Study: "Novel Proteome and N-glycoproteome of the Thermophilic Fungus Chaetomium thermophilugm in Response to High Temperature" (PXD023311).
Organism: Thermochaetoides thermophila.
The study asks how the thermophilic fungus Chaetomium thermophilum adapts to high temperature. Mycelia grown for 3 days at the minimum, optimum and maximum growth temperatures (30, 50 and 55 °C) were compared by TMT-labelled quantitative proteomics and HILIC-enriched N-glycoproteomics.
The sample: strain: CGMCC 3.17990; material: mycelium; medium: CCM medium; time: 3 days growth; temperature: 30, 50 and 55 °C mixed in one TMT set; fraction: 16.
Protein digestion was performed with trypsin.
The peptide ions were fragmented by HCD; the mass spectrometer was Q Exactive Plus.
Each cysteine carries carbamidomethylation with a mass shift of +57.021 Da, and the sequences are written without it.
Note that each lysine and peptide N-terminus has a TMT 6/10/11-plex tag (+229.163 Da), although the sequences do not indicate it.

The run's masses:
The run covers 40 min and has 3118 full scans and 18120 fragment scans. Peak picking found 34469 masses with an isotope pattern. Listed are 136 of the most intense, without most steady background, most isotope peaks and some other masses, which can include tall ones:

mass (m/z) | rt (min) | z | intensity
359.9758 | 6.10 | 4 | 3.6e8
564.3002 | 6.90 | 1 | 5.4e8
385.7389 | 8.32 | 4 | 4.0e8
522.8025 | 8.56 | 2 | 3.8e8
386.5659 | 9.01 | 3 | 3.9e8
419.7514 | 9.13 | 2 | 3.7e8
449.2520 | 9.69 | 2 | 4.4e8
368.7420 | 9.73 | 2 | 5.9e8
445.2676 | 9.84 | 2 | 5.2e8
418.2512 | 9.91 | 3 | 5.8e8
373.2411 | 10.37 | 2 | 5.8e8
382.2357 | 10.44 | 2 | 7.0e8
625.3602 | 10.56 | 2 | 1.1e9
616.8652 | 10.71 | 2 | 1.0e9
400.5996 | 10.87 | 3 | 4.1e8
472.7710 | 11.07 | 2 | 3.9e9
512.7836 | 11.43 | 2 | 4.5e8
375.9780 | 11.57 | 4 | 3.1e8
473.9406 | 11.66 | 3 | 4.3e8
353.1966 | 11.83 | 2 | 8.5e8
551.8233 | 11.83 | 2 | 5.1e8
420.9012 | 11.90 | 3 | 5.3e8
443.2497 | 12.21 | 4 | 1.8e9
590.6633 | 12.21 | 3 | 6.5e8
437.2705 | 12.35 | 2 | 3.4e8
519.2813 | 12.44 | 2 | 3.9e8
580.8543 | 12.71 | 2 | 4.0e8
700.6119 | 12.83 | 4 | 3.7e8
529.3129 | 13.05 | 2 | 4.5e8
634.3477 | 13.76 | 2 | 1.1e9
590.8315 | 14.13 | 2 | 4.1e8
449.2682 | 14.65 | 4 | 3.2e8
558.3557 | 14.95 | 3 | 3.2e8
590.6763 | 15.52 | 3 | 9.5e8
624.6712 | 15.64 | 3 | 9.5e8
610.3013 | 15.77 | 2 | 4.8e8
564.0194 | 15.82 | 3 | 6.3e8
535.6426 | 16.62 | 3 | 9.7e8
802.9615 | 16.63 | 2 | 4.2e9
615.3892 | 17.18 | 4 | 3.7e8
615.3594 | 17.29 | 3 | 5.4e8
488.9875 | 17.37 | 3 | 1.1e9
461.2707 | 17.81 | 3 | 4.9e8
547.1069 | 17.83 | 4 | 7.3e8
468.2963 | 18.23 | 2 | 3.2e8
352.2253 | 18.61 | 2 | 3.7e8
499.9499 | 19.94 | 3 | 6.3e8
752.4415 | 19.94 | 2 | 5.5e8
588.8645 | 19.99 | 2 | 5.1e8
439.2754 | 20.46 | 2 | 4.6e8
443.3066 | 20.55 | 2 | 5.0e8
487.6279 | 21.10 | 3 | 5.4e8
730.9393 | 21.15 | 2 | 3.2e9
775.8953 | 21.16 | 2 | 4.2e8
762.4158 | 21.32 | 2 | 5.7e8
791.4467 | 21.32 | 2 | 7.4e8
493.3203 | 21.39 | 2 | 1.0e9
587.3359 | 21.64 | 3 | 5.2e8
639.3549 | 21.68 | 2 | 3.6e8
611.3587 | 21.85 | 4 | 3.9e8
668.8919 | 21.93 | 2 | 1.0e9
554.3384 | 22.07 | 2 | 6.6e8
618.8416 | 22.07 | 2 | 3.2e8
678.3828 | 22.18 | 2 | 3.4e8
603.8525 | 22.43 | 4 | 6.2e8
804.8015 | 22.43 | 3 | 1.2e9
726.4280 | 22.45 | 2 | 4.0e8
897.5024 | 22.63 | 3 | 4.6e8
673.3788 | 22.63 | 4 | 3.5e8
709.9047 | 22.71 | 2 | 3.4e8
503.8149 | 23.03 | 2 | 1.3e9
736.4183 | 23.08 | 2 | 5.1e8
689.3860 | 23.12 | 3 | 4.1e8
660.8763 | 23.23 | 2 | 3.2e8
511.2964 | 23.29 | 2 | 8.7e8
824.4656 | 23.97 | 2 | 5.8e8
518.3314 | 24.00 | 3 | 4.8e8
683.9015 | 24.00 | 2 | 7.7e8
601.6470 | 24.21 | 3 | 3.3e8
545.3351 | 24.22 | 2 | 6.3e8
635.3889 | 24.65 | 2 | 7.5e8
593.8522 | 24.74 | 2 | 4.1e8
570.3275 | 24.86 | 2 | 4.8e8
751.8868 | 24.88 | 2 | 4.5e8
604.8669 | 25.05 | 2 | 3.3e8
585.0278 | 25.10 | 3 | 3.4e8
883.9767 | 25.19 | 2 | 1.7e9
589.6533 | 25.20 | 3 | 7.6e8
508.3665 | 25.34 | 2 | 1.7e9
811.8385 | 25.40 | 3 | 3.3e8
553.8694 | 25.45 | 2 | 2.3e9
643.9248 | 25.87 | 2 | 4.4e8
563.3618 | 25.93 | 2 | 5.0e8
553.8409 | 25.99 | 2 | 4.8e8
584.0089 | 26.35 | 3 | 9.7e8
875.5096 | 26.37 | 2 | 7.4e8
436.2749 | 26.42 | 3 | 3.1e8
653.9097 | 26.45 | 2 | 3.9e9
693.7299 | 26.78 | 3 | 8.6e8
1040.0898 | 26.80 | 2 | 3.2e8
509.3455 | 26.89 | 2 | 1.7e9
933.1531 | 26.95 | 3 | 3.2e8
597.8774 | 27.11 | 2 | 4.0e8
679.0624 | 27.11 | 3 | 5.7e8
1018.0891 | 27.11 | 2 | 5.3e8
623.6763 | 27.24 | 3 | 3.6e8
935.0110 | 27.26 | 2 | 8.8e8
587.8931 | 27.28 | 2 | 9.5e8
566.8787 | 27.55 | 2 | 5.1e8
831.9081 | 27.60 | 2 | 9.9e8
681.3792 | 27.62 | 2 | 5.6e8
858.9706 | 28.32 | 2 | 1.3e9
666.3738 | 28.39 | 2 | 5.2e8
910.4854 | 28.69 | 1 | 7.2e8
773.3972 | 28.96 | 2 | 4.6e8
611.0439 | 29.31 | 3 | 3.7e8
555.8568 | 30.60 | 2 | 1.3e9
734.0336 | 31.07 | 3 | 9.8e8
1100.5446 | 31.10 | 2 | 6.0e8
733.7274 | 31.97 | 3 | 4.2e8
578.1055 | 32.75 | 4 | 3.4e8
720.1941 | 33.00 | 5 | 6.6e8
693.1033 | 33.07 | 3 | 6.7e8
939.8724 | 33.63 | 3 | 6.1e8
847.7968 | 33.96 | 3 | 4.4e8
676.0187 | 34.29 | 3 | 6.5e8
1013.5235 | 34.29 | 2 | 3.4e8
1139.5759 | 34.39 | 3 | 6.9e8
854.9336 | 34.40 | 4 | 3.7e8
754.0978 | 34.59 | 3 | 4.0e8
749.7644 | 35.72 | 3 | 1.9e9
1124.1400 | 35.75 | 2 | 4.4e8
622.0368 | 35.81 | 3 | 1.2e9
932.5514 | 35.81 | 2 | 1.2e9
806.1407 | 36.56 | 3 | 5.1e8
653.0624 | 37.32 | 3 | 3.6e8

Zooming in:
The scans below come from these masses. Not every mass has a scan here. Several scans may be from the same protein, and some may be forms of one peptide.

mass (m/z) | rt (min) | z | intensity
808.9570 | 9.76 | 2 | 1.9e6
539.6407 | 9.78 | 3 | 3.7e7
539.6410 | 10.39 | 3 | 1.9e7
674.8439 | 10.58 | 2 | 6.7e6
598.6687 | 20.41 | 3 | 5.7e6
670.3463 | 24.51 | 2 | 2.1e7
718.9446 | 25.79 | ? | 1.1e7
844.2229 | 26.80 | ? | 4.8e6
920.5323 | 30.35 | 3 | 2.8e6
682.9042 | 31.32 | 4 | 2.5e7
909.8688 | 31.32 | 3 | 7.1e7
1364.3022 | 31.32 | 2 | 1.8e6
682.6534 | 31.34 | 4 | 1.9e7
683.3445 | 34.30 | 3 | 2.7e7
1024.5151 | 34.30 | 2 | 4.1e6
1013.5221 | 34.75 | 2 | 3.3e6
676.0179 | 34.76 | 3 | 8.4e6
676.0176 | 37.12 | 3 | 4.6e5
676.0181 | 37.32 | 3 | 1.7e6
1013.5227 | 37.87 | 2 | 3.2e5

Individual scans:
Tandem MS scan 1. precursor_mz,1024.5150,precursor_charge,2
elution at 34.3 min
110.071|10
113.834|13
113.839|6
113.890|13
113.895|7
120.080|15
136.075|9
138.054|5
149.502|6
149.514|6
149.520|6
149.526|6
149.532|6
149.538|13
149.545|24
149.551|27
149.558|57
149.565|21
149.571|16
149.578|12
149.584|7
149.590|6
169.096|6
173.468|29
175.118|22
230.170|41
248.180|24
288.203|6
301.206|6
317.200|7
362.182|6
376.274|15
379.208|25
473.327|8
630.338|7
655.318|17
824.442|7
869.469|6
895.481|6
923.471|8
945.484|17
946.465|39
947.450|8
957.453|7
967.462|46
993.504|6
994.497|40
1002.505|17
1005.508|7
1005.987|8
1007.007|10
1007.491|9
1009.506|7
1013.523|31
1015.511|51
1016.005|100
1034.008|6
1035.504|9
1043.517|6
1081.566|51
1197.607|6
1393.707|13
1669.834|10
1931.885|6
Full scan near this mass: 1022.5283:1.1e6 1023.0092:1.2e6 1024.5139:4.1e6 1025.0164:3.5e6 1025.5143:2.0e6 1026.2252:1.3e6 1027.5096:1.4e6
Best match: SNQATVDLIAEFEGFR with a sodium ion in place of a proton (+21.982 Da) (unlocalised) - tentative, 40%
Protein: SH3b domain-containing protein (CTHT_0004310, G0RZV2, Chaetomium thermophilum), if the peptide is right
What each peak is: 175.118: y1 +R, 379.208: y3 +GF, 655.318: y5 +FE, 1081.566: y9, 317.200: b1 +S, 630.338: b4 +NQA, 967.462: b7 +TVD[Cation:Na], 1393.707: b11, 1669.834: b13 +FE, 362.182: y3-17, 1015.511: precursor-18^2+, 1016.005: precursor-17^2+, 120.080: Imm-F, 230.170: tag ion

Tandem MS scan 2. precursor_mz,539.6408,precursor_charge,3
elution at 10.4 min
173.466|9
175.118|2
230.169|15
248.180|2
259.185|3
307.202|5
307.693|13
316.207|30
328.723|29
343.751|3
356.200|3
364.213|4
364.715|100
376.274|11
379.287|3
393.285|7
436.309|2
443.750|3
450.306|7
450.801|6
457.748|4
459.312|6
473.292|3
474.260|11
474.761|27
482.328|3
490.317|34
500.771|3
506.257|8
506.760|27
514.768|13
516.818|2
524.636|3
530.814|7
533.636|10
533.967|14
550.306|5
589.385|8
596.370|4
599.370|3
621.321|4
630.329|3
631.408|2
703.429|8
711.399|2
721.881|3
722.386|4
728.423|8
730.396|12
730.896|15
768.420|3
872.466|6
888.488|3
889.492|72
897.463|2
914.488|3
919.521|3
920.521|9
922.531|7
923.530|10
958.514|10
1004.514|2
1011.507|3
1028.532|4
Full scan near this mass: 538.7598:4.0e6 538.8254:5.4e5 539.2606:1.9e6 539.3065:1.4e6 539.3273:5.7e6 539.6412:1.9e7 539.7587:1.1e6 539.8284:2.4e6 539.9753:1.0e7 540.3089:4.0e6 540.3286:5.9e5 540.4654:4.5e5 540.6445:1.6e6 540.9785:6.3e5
Best match: RLNN[Deamidated]GENVNK - firm, 99%
Protein: SH3b domain-containing protein (CTHT_0004310, G0RZV2, Chaetomium thermophilum)
What each peak is: 376.274: y1 +K, 490.317: y2 +N, 589.385: y3 +V, 703.429: y4 +N, 889.492: y6 +GE, 1004.514: y7 +N[Deamidated], 307.202: b3^2+ +RLN, 728.423: b4 +N[Deamidated], 364.715: b4^2+, 914.488: b6 +GE, 457.748: b6^2+, 1028.532: b7 +N, 514.768: b7^2+, 621.321: b9^2+ +VN, 473.292: y2-17, 872.466: y6-17, 482.328: b2-17, 596.370: b3-17, 711.399: b4-17, 356.200: b4-17^2+, 768.420: b5-17, 897.463: b6-17, 1011.507: b7-17, 506.257: b7-17^2+, 533.636: precursor-18^3+, 533.967: precursor-17^3+, 230.169: tag ion

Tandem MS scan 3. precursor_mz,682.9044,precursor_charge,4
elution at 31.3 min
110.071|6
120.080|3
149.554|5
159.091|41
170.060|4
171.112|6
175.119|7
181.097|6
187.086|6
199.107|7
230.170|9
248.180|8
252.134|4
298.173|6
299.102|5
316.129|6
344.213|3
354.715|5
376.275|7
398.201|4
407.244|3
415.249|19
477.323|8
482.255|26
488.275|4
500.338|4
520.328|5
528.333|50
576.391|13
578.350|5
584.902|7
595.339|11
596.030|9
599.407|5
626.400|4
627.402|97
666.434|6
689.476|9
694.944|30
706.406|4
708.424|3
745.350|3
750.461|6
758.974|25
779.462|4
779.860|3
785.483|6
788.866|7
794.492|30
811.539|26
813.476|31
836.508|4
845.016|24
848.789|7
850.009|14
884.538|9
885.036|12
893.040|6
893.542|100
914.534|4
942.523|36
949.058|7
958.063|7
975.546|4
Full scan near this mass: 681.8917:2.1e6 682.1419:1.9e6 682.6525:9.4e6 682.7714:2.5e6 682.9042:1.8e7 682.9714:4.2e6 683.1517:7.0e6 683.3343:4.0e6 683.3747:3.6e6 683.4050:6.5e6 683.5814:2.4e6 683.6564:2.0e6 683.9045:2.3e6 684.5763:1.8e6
Best match: NALVWEPTAQGYKPTLVLLR selected as M+1 - firm, 99%
Protein: Actin-related protein 2/3 complex subunit (CTHT_0054040, G0SBL8, Chaetomium thermophilum)
What each peak is: 175.119: y1 +R, 811.539: y7, 584.902: y8^2+ +K, 666.434: y9^2+ +Y, 694.944: y10^2+ +G, 758.974: y11^2+ +Q, 794.492: y12^2+ +A, 845.016: y13^2+ +T, 893.542: y14^2+ +P, 596.030: y14^3+, 958.063: y15^2+ +E, 344.213: b1 +N, 415.249: b2 +A, 528.333: b3 +L, 627.402: b4 +V, 813.476: b5 +W, 942.523: b6 +E, 576.391: y8-17^2+, 750.461: y11-17^2+, 785.483: y12-18^2+, 836.508: y13-17^2+, 884.538: y14-18^2+, 885.036: y14-17^2+, 949.058: y15-18^2+, 500.338: a3, 599.407: a4, 914.534: a6, 171.112: int. PT-28, 181.097: int. PT-18, 199.107: int. PT, 316.129: int. WE, 398.201: int. PTAQ, 578.350: int. GYK, 706.406: int. QGYK, 159.091: Imm-W, 230.170: tag ion

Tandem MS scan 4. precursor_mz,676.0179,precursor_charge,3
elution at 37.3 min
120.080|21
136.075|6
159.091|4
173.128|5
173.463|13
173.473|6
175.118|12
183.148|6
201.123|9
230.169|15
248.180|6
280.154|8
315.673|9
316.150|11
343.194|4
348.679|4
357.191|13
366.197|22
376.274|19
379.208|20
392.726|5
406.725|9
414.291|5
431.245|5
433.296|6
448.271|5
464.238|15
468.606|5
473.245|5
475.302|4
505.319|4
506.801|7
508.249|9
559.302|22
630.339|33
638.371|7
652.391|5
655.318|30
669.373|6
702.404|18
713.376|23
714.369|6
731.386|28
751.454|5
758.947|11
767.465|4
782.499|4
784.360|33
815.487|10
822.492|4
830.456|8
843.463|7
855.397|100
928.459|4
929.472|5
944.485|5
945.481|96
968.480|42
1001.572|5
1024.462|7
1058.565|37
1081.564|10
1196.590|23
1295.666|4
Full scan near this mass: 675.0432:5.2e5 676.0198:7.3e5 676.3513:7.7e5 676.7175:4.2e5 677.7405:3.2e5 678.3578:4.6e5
Best match: SNQATVDLIAEFEGFR - firm, 99%
Protein: SH3b domain-containing protein (CTHT_0004310, G0RZV2, Chaetomium thermophilum)
What each peak is: 175.118: y1 +R, 379.208: y3 +GF, 508.249: y4 +E, 655.318: y5 +F, 784.360: y6 +E, 855.397: y7 +A, 968.480: y8 +I, 1081.564: y9 +L, 1196.590: y10 +D, 1295.666: y11 +V, 431.245: b2 +SN, 559.302: b3 +Q, 630.339: b4 +A, 731.386: b5 +T, 830.456: b6 +V, 945.481: b7 +D, 1058.565: b8 +L, 713.376: b5-18, 928.459: b7-17, 173.128: int. TV-28, 201.123: int. TV, 316.150: int. TVD, 120.080: Imm-F, 230.169: tag ion

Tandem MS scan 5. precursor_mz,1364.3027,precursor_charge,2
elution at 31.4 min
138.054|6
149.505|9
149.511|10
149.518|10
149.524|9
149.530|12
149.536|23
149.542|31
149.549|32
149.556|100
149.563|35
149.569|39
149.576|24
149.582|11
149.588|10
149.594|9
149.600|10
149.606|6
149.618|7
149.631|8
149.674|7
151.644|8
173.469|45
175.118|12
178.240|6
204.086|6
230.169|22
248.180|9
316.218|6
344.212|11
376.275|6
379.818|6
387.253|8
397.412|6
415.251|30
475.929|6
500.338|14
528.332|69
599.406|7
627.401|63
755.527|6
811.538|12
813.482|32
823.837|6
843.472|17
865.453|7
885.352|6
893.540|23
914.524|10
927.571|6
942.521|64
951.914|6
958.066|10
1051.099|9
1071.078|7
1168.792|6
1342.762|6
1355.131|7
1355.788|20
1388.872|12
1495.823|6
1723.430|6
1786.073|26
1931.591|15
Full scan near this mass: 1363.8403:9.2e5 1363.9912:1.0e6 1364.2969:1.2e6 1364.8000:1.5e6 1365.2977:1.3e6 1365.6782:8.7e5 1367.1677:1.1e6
Best match: NALVWEPTAQGYKPTLVLLR - firm, 99%
Protein: Actin-related protein 2/3 complex subunit (CTHT_0054040, G0SBL8, Chaetomium thermophilum)
What each peak is: 175.118: y1 +R, 811.538: y7, 1168.792: y8 +K, 1388.872: y10 +GY, 1786.073: y14, 893.540: y14^2+, 958.066: y15^2+ +E, 1051.099: y16^2+ +W, 344.212: b1 +N, 415.251: b2 +A, 528.332: b3 +L, 627.401: b4 +V, 813.482: b5 +W, 942.521: b6 +E, 316.218: a1, 387.253: a2, 500.338: a3, 599.406: a4, 914.524: a6, 1355.788: precursor-17^2+, 230.169: tag ion

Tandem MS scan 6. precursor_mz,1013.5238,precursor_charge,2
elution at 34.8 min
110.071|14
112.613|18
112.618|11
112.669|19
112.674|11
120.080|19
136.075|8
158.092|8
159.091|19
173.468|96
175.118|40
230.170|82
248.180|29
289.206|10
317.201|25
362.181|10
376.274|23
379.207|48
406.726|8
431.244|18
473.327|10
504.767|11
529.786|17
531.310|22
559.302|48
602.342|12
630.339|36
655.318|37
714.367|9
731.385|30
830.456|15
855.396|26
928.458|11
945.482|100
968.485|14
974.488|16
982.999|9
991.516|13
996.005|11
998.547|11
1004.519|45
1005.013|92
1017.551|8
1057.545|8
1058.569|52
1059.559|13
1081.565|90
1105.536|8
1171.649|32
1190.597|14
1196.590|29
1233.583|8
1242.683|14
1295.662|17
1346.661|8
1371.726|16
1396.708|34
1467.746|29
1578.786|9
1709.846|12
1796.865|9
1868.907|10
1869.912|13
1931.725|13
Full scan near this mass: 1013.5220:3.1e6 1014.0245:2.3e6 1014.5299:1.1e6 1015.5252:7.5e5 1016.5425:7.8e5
Same neutral mass as scan 4, in a different charge state, but 3 min earlier. The peaks in common include that scan's y1, y3, y5, y7, y8, y9, y10 and y11.
Best match: SNQATVDLIAEFEGFR - firm, 99%
Protein: SH3b domain-containing protein (CTHT_0004310, G0RZV2, Chaetomium thermophilum)
What each peak is: 175.118: y1 +R, 379.207: y3 +GF, 655.318: y5 +FE, 855.396: y7 +AE, 968.485: y8 +I, 1081.565: y9 +L, 1196.590: y10 +D, 1295.662: y11 +V, 1396.708: y12 +T, 1467.746: y13 +A, 1709.846: y15 +NQ, 317.201: b1 +S, 431.244: b2 +N, 559.302: b3 +Q, 630.339: b4 +A, 731.385: b5 +T, 830.456: b6 +V, 945.482: b7 +D, 1058.569: b8 +L, 1171.649: b9 +I, 1242.683: b10 +A, 1371.726: b11 +E, 158.092: y1-17, 362.181: y3-17, 1578.786: y14-17, 714.367: b5-17, 928.458: b7-17, 289.206: a1, 531.310: a3, 602.342: a4, 1004.519: precursor-18^2+, 1005.013: precursor-17^2+, 120.080: Imm-F, 230.170: tag ion

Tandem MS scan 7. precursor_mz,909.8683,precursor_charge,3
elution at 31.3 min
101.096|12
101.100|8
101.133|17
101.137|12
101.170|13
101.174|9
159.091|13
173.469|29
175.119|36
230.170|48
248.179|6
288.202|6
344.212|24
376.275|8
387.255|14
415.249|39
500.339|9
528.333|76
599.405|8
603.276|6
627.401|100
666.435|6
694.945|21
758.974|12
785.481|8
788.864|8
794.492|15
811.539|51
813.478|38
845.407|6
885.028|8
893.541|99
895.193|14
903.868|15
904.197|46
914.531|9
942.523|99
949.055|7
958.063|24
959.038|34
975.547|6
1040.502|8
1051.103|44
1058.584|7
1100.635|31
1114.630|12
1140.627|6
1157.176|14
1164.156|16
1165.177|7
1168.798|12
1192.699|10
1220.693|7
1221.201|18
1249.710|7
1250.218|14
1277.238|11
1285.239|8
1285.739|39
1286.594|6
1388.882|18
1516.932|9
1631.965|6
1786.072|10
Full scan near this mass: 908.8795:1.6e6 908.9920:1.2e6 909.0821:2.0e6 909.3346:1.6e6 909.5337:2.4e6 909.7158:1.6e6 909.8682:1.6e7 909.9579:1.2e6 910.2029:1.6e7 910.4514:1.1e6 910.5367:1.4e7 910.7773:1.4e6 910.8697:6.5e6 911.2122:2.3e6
The same neutral mass as scan 5, at another charge and at about the same time. The peaks in common include scan 5's y1, y7, y8, y10, y14, y14^2+, y15^2+ and y16^2+.
Best match: NALVWEPTAQGYKPTLVLLR - firm, 99%
Protein: Actin-related protein 2/3 complex subunit (CTHT_0054040, G0SBL8, Chaetomium thermophilum)
What each peak is: 175.119: y1 +R, 288.202: y2 +L, 811.539: y7, 1168.798: y8 +K, 666.435: y9^2+ +Y, 1388.882: y10 +G, 694.945: y10^2+, 1516.932: y11 +Q, 758.974: y11^2+, 794.492: y12^2+ +A, 1786.072: y14 +PT, 893.541: y14^2+, 958.063: y15^2+ +E, 1051.103: y16^2+ +W, 1100.635: y17^2+ +V, 1157.176: y18^2+ +L, 1192.699: y19^2+ +A, 344.212: b1 +N, 415.249: b2 +A, 528.333: b3 +L, 627.401: b4 +V, 813.478: b5 +W, 942.523: b6 +E, 1140.627: b8 +PT, 959.038: b13^2+, 1114.630: b16^2+ +PTL, 1164.156: b17^2+ +V, 1220.693: b18^2+ +L, 1277.238: b19^2+ +L, 785.481: y12-18^2+, 885.028: y14-17^2+, 949.055: y15-18^2+, 387.255: a2, 500.339: a3, 599.405: a4, 914.531: a6, 903.868: precursor-18^3+, 904.197: precursor-17^3+, 159.091: Imm-W, 230.170: tag ion, 1221.201: b18^2+ iso1

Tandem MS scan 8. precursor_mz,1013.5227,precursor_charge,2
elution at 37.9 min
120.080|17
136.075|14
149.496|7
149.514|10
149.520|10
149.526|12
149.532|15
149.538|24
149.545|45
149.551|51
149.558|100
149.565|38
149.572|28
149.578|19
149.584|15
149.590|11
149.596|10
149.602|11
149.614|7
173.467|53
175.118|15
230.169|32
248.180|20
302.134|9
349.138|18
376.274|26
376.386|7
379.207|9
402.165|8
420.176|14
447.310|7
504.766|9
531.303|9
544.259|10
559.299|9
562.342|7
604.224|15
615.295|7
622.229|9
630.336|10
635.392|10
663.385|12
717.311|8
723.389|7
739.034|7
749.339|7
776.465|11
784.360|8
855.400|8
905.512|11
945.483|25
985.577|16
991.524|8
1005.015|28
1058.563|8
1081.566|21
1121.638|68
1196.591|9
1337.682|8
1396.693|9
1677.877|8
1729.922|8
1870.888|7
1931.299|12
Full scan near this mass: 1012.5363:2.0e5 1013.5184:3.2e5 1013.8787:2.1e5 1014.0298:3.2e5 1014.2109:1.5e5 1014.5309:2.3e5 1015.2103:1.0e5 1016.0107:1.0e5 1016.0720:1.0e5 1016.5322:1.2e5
Same neutral mass as scan 4, in a different charge state. The peaks in common include that scan's b7, b8, y1, y3, y6, y7, y9 and y10.
Best match: SNQATVDLIAEFEGFR - firm, 99%
Protein: SH3b domain-containing protein (CTHT_0004310, G0RZV2, Chaetomium thermophilum)
What each peak is: 175.118: y1 +R, 379.207: y3 +GF, 784.360: y6 +EFE, 855.400: y7 +A, 1081.566: y9 +LI, 1196.591: y10 +D, 1396.693: y12 +TV, 559.299: b3 +SNQ, 630.336: b4 +A, 945.483: b7 +TVD, 1058.563: b8 +L, 531.303: a3, 1005.015: precursor-17^2+, 120.080: Imm-F, 230.169: tag ion

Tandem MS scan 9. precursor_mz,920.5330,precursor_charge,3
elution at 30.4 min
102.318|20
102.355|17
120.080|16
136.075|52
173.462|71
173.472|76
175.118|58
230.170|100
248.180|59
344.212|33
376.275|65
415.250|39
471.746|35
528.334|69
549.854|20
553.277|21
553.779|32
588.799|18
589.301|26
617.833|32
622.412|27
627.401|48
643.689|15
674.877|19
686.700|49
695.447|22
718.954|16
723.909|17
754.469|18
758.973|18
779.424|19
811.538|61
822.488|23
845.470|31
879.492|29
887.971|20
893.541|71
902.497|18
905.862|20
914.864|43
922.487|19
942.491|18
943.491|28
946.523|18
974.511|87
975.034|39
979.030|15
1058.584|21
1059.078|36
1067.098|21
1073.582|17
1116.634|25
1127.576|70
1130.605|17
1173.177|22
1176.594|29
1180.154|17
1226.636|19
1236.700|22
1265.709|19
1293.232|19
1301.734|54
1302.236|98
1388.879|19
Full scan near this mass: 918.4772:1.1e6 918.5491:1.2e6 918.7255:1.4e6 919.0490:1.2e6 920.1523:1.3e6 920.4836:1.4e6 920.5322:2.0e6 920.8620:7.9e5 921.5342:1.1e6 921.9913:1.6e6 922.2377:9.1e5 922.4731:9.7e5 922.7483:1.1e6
Compared with scan 5, the neutral mass is about 31.99 Da heavier. Shared peaks include scan 5's b1, b2, b3, b4, y1, y7, y10 and y14^2+. Shifted by that mass, divided by the ion's charge: scan 5's b5 to 845.470, b6 to 974.511, y16^2+ to 1067.098.
Best match: NALVW[Dioxidation]EPTAQGYKPTLVLLR - good, 90%
Protein: Actin-related protein 2/3 complex subunit (CTHT_0054040, G0SBL8, Chaetomium thermophilum)
What each peak is: 175.118: y1 +R, 811.538: y7, 1388.879: y10 +GYK, 758.973: y11^2+ +Q, 893.541: y14^2+ +PTA, 1067.098: y16^2+ +W[Dioxidation]E, 1116.634: y17^2+ +V, 1173.177: y18^2+ +L, 344.212: b1 +N, 415.250: b2 +A, 528.334: b3 +L, 627.401: b4 +V, 845.470: b5 +W[Dioxidation], 974.511: b6 +E, 975.034: b13^2+, 1180.154: b17^2+, 1236.700: b18^2+ +L, 1293.232: b19^2+ +L, 1058.584: y16-17^2+, 946.523: a6, 914.864: precursor-17^3+, 136.075: Imm-Y, 230.170: tag ion, 1059.078: y16-17^2+ iso1

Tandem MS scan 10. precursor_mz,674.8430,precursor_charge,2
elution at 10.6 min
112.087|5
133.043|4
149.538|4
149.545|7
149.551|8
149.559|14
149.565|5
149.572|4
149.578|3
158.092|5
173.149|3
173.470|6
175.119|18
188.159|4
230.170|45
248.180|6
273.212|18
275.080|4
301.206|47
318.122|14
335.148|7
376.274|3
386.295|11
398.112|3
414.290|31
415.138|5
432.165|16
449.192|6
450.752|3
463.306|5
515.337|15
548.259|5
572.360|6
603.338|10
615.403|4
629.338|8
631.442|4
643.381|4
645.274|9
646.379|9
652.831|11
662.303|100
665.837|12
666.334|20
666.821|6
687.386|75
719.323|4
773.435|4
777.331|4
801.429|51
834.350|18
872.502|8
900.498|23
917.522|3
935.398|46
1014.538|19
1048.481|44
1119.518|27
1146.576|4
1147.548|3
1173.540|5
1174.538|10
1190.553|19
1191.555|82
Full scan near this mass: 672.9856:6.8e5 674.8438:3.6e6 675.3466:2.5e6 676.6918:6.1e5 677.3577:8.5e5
Best match: AITGDNVNCR - firm, 99%
Protein: SH3b domain-containing protein (CTHT_0004310, G0RZV2, Chaetomium thermophilum)
What each peak is: 175.119: y1 +R, 335.148: y2 +C, 449.192: y3 +N, 548.259: y4 +V, 662.303: y5 +N, 777.331: y6 +D, 834.350: y7 +G, 935.398: y8 +T, 1048.481: y9 +I, 301.206: b1 +A, 414.290: b2 +I, 515.337: b3 +T, 572.360: b4 +G, 687.386: b5 +D, 801.429: b6 +N, 900.498: b7 +V, 1014.538: b8 +N, 158.092: y1-17, 318.122: y2-17, 432.165: y3-17, 645.274: y5-17, 273.212: a1, 386.295: a2, 773.435: a6, 872.502: a7, 665.837: precursor-18^2+, 666.334: precursor-17^2+, 275.080: int. NC, 112.087: Imm-R-17, 133.043: Imm-C(cam), 230.170: tag ion

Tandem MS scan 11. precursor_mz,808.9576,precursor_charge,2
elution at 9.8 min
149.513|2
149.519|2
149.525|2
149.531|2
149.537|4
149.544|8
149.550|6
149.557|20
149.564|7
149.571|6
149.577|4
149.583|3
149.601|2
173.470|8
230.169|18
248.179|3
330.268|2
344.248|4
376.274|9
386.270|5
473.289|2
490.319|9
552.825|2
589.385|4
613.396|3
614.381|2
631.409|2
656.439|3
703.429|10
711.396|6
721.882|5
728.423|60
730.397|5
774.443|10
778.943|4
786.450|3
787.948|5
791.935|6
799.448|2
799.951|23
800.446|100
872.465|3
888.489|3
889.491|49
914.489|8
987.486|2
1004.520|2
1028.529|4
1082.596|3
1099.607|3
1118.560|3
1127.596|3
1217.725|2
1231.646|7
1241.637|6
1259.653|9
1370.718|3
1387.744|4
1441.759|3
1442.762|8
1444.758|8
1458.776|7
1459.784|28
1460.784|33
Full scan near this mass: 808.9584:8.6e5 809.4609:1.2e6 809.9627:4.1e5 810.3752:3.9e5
Same neutral mass as scan 2, in a different charge state. Shared peaks include scan 2's b6, b7, y1, y2, y3, y4, y6 and y7.
Best match: RLNN[Deamidated]GENVNK - firm, 99%
Protein: SH3b domain-containing protein (CTHT_0004310, G0RZV2, Chaetomium thermophilum)
What each peak is: 376.274: y1 +K, 490.319: y2 +N, 589.385: y3 +V, 703.429: y4 +N, 889.491: y6 +GE, 1004.520: y7 +N[Deamidated], 1118.560: y8 +N, 1231.646: y9 +L, 386.270: b1 +R, 613.396: b3 +LN, 728.423: b4 +N[Deamidated], 914.489: b6 +GE, 1028.529: b7 +N, 1127.596: b8 +V, 1241.637: b9 +N, 473.289: y2-17, 872.465: y6-17, 987.486: y7-17, 711.396: b4-17, 1099.607: a8, 799.951: precursor-18^2+, 800.446: precursor-17^2+, 230.169: tag ion

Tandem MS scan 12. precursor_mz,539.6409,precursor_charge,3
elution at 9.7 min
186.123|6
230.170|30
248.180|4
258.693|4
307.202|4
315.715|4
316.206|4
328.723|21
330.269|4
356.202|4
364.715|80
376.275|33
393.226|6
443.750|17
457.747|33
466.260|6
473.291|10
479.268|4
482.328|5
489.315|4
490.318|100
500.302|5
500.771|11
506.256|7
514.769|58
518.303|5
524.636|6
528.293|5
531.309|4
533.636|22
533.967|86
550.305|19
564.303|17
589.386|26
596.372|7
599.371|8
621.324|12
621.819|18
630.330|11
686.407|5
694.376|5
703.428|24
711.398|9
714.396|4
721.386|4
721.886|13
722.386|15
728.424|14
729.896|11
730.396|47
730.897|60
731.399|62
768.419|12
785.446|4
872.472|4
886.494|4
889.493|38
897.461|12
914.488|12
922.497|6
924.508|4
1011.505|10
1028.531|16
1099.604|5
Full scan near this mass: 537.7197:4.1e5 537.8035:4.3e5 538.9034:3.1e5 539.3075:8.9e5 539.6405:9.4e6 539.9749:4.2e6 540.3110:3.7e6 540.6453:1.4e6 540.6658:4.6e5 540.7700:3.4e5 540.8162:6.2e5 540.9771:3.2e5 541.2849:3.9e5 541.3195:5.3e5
The same neutral mass as scan 11, in a different charge state and at about the same time. Recurring here: that scan's b4, b6, b7, y1, y2, y3, y4 and y6.
Best match: RLNN[Deamidated]GENVNK - firm, 99%
Protein: SH3b domain-containing protein (CTHT_0004310, G0RZV2, Chaetomium thermophilum)
What each peak is: 376.275: y1 +K, 490.318: y2 +N, 589.386: y3 +V, 703.428: y4 +N, 889.493: y6 +GE, 307.202: b3^2+ +RLN, 728.424: b4 +N[Deamidated], 364.715: b4^2+, 785.446: b5 +G, 393.226: b5^2+, 914.488: b6 +E, 457.747: b6^2+, 1028.531: b7 +N, 514.769: b7^2+, 564.303: b8^2+ +V, 621.324: b9^2+ +N, 473.291: y2-17, 686.407: y4-17, 872.472: y6-17, 482.328: b2-17, 596.372: b3-17, 711.398: b4-17, 356.202: b4-17^2+, 768.419: b5-17, 897.461: b6-17, 1011.505: b7-17, 506.256: b7-17^2+, 886.494: a6, 533.636: precursor-18^3+, 533.967: precursor-17^3+, 230.170: tag ion

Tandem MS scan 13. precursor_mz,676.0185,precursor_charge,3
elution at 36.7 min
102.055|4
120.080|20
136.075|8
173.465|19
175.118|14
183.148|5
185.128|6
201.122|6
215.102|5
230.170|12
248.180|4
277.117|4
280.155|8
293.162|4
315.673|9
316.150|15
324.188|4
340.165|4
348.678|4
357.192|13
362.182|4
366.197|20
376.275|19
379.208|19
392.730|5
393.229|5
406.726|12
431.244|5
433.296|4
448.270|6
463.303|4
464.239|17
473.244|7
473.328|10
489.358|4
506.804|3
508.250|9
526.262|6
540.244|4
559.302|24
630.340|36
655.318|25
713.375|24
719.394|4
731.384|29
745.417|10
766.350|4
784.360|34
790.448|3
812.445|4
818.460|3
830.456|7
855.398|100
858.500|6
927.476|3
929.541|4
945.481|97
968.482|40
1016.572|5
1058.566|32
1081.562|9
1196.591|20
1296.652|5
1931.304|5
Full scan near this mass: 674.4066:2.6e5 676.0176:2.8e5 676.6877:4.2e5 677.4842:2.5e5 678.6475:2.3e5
Same neutral mass as scan 6, at another charge, but 2 min later. Recurring here: scan 6's b8, y1, y3, y5, y7, y8, y9 and y10.
Best match: SNQATVDLIAEFEGFR - firm, 99%
Protein: SH3b domain-containing protein (CTHT_0004310, G0RZV2, Chaetomium thermophilum)
What each peak is: 175.118: y1 +R, 379.208: y3 +GF, 508.250: y4 +E, 655.318: y5 +F, 784.360: y6 +E, 855.398: y7 +A, 968.482: y8 +I, 1081.562: y9 +L, 1196.591: y10 +D, 431.244: b2 +SN, 559.302: b3 +Q, 630.340: b4 +A, 731.384: b5 +T, 830.456: b6 +V, 945.481: b7 +D, 1058.566: b8 +L, 362.182: y3-17, 766.350: y6-18, 713.375: b5-18, 812.445: b6-18, 927.476: b7-18, 185.128: int. IA, 201.122: int. TV, 215.102: int. VD, 277.117: int. EF, 316.150: int. TVD, 102.055: Imm-E, 120.080: Imm-F, 230.170: tag ion

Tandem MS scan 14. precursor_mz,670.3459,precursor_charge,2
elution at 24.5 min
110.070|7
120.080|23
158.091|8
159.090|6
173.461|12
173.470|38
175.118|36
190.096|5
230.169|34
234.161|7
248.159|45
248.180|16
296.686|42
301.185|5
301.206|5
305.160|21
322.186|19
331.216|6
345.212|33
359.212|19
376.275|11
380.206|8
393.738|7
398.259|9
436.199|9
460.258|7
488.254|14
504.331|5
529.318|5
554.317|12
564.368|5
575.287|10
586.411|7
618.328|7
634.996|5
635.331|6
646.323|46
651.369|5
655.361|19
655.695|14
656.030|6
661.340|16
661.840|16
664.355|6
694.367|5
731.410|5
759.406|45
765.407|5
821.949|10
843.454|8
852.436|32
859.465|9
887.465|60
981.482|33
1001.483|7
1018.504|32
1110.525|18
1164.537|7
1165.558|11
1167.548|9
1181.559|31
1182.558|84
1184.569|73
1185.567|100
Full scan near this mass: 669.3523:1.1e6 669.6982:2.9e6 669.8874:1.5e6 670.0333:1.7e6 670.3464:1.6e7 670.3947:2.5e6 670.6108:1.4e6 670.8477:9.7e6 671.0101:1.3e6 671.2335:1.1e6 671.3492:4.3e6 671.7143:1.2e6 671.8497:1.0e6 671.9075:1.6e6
Best match: EESALQMFR - firm, 99%
Protein: Actin-related protein 2/3 complex subunit (CTHT_0054040, G0SBL8, Chaetomium thermophilum)
What each peak is: 175.118: y1 +R, 322.186: y2 +F, 694.367: y5 +LQM, 765.407: y6 +A, 852.436: y7 +S, 981.482: y8 +E, 359.212: b1 +E, 488.254: b2 +E, 575.287: b3 +S, 646.323: b4 +A, 759.406: b5 +L, 887.465: b6 +Q, 1018.504: b7 +M, 158.091: y1-17, 305.160: y2-17, 436.199: y3-17, 1001.483: b7-17, 331.216: a1, 460.258: a2, 618.328: a4, 731.410: a5, 859.465: a6, 661.340: precursor-18^2+, 120.080: Imm-F, 230.169: tag ion, 661.840: precursor-18^2+ iso1

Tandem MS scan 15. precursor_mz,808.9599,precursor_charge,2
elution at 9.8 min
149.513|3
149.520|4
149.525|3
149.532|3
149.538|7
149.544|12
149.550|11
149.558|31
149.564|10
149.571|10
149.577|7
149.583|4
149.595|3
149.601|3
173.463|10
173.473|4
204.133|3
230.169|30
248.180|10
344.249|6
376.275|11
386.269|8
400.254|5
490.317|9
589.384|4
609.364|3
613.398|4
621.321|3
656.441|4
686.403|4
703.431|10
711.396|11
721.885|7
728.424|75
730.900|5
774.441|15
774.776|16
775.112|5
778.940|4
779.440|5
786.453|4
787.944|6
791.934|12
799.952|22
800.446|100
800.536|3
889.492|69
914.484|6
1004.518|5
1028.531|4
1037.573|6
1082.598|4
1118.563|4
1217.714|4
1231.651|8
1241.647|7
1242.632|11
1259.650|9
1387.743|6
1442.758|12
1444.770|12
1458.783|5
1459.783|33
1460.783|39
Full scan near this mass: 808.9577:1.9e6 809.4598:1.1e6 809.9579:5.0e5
Same neutral mass as scan 12, in a different charge state and at about the same time. Recurring here: that scan's b6, b7, b9^2+, y1, y2, y3, y4 and y6.
Best match: RLNN[Deamidated]GENVNK - firm, 99%
Protein: SH3b domain-containing protein (CTHT_0004310, G0RZV2, Chaetomium thermophilum)
What each peak is: 376.275: y1 +K, 490.317: y2 +N, 589.384: y3 +V, 703.431: y4 +N, 889.492: y6 +GE, 1004.518: y7 +N[Deamidated], 1118.563: y8 +N, 1231.651: y9 +L, 386.269: b1 +R, 613.398: b3 +LN, 728.424: b4 +N[Deamidated], 914.484: b6 +GE, 1028.531: b7 +N, 1241.647: b9 +VN, 621.321: b9^2+, 686.403: y4-17, 711.396: b4-17, 799.952: precursor-18^2+, 800.446: precursor-17^2+, 230.169: tag ion

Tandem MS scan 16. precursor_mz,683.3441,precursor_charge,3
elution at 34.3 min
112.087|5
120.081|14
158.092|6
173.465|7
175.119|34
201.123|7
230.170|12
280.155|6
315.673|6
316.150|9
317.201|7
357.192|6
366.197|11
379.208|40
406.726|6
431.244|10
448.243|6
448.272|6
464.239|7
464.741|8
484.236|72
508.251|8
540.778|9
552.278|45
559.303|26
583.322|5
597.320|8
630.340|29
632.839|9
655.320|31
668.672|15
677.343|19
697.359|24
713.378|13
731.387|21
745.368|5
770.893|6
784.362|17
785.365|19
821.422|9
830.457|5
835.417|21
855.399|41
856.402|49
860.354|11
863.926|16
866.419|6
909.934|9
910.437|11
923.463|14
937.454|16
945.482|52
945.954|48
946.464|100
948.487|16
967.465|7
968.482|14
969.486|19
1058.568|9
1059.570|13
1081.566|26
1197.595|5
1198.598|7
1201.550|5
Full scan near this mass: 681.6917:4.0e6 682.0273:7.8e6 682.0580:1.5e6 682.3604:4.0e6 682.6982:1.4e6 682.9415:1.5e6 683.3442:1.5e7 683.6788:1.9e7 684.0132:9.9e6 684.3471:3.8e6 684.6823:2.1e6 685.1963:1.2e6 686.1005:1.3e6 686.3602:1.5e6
Relative to scan 13, the neutral mass is about 21.98 Da heavier. The peaks in common include scan 13's y1, y3, y4, y5, y6, y7, y8 and y9. Shifted by that mass: that scan's b7 to 967.465.
Best match: SNQATVDLIAEFEGFR with a sodium ion in place of a proton (+21.982 Da) (unlocalised) - good, 90%
Protein: SH3b domain-containing protein (CTHT_0004310, G0RZV2, Chaetomium thermophilum)
What each peak is: 175.119: y1 +R, 379.208: y3 +GF, 508.251: y4 +E, 655.320: y5 +F, 784.362: y6 +E, 855.399: y7 +A, 968.482: y8 +I, 1081.566: y9 +L, 745.368: y13^2+, 866.419: y15^2+ +NQ, 317.201: b1 +S, 431.244: b2 +N, 559.303: b3 +Q, 630.340: b4 +A, 731.387: b5 +T, 830.457: b6 +V, 967.465: b7 +D[Cation:Na], 158.092: y1-17, 1201.550: y10-17, 713.378: b5-18, 677.343: precursor-18^3+, 112.087: Imm-R-17, 120.081: Imm-F, 230.170: tag ion

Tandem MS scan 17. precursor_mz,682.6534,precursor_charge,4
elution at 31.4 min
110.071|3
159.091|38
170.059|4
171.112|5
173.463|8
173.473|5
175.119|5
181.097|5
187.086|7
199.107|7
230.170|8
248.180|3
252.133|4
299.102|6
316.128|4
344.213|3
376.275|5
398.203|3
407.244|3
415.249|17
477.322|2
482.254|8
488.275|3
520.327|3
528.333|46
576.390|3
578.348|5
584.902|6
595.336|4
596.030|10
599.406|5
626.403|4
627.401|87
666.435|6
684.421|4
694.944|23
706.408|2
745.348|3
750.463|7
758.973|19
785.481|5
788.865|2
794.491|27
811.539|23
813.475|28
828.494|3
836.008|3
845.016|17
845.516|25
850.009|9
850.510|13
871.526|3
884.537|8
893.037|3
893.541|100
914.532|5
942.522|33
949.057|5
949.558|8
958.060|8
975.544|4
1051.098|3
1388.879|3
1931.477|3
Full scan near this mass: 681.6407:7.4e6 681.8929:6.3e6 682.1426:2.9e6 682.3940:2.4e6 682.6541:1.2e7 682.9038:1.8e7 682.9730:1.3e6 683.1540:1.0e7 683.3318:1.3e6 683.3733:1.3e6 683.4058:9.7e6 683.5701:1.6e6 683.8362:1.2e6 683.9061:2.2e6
The same neutral mass as scan 7, in a different charge state and at about the same time. Shared peaks include that scan's y9^2+, y10, y10^2+, y11^2+, y12^2+, y14^2+, y15^2+ and y16^2+.
Best match: NALVWEPTAQGYKPTLVLLR - firm, 99%
Protein: Actin-related protein 2/3 complex subunit (CTHT_0054040, G0SBL8, Chaetomium thermophilum)
What each peak is: 175.119: y1 +R, 811.539: y7, 584.902: y8^2+ +K, 666.435: y9^2+ +Y, 1388.879: y10 +G, 694.944: y10^2+, 758.973: y11^2+ +Q, 794.491: y12^2+ +A, 845.016: y13^2+ +T, 893.541: y14^2+ +P, 596.030: y14^3+, 958.060: y15^2+ +E, 1051.098: y16^2+ +W, 344.213: b1 +N, 415.249: b2 +A, 528.333: b3 +L, 627.401: b4 +V, 813.475: b5 +W, 942.522: b6 +E, 576.390: y8-17^2+, 750.463: y11-17^2+, 785.481: y12-18^2+, 836.008: y13-18^2+, 884.537: y14-18^2+, 949.057: y15-18^2+, 949.558: y15-17^2+, 599.406: a4, 914.532: a6, 171.112: int. PT-28, 181.097: int. PT-18, 199.107: int. PT, 316.128: int. WE, 398.203: int. PTAQ, 578.348: int. GYK, 706.408: int. QGYK, 159.091: Imm-W, 230.170: tag ion, 845.516: y13^2+ iso1

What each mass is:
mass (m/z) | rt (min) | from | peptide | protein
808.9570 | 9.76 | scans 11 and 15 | RLNN[Deamidated]GENVNK | SH3b domain-containing protein (G0RZV2)
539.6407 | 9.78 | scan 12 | RLNN[Deamidated]GENVNK | SH3b domain-containing protein (G0RZV2)
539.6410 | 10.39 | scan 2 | RLNN[Deamidated]GENVNK | SH3b domain-containing protein (G0RZV2)
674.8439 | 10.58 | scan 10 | AITGDNVNCR | SH3b domain-containing protein (G0RZV2)
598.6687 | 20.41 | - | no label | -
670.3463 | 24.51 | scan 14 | EESALQMFR | Actin-related protein 2/3 complex subunit (G0SBL8)
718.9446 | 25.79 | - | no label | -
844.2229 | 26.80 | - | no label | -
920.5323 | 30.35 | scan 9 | NALVW[Dioxidation]EPTAQGYKPTLVLLR | Actin-related protein 2/3 complex subunit (G0SBL8)
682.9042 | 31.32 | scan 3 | NALVWEPTAQGYKPTLVLLR selected as M+1 | Actin-related protein 2/3 complex subunit (G0SBL8)
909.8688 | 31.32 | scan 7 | NALVWEPTAQGYKPTLVLLR | Actin-related protein 2/3 complex subunit (G0SBL8)
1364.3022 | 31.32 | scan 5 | NALVWEPTAQGYKPTLVLLR | Actin-related protein 2/3 complex subunit (G0SBL8)
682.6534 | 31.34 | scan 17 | NALVWEPTAQGYKPTLVLLR | Actin-related protein 2/3 complex subunit (G0SBL8)
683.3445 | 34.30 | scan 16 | SNQATVDLIAEFEGFR and a sodium ion in place of a proton (+21.982 Da), position not fixed by the fragments | SH3b domain-containing protein (G0RZV2)
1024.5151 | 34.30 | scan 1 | SNQATVDLIAEFEGFR plus a sodium ion in place of a proton (+21.982 Da), site not determined (only a guess) | SH3b domain-containing protein (G0RZV2), if the peptide is right
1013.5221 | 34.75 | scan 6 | SNQATVDLIAEFEGFR | SH3b domain-containing protein (G0RZV2)
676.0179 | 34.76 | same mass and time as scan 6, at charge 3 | SNQATVDLIAEFEGFR | SH3b domain-containing protein (G0RZV2)
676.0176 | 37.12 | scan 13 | SNQATVDLIAEFEGFR | SH3b domain-containing protein (G0RZV2)
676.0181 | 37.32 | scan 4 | SNQATVDLIAEFEGFR | SH3b domain-containing protein (G0RZV2)
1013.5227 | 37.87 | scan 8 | SNQATVDLIAEFEGFR | SH3b domain-containing protein (G0RZV2)

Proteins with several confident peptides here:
- Scans 2, 4, 6, 8, 10, 11, 12, 13, 15 and 16: 3 peptides of SH3b domain-containing protein (CTHT_0004310, G0RZV2, Chaetomium thermophilum). These scans cover residues 20-29, 104-119 and 210-219 of its 263 residues. Scan 1 may belong here too.
- Scans 3, 5, 7, 9, 14 and 17: 2 peptides of Actin-related protein 2/3 complex subunit (CTHT_0054040, G0SBL8, Chaetomium thermophilum). These scans cover residues 70-89 and 297-305 of its 357 residues.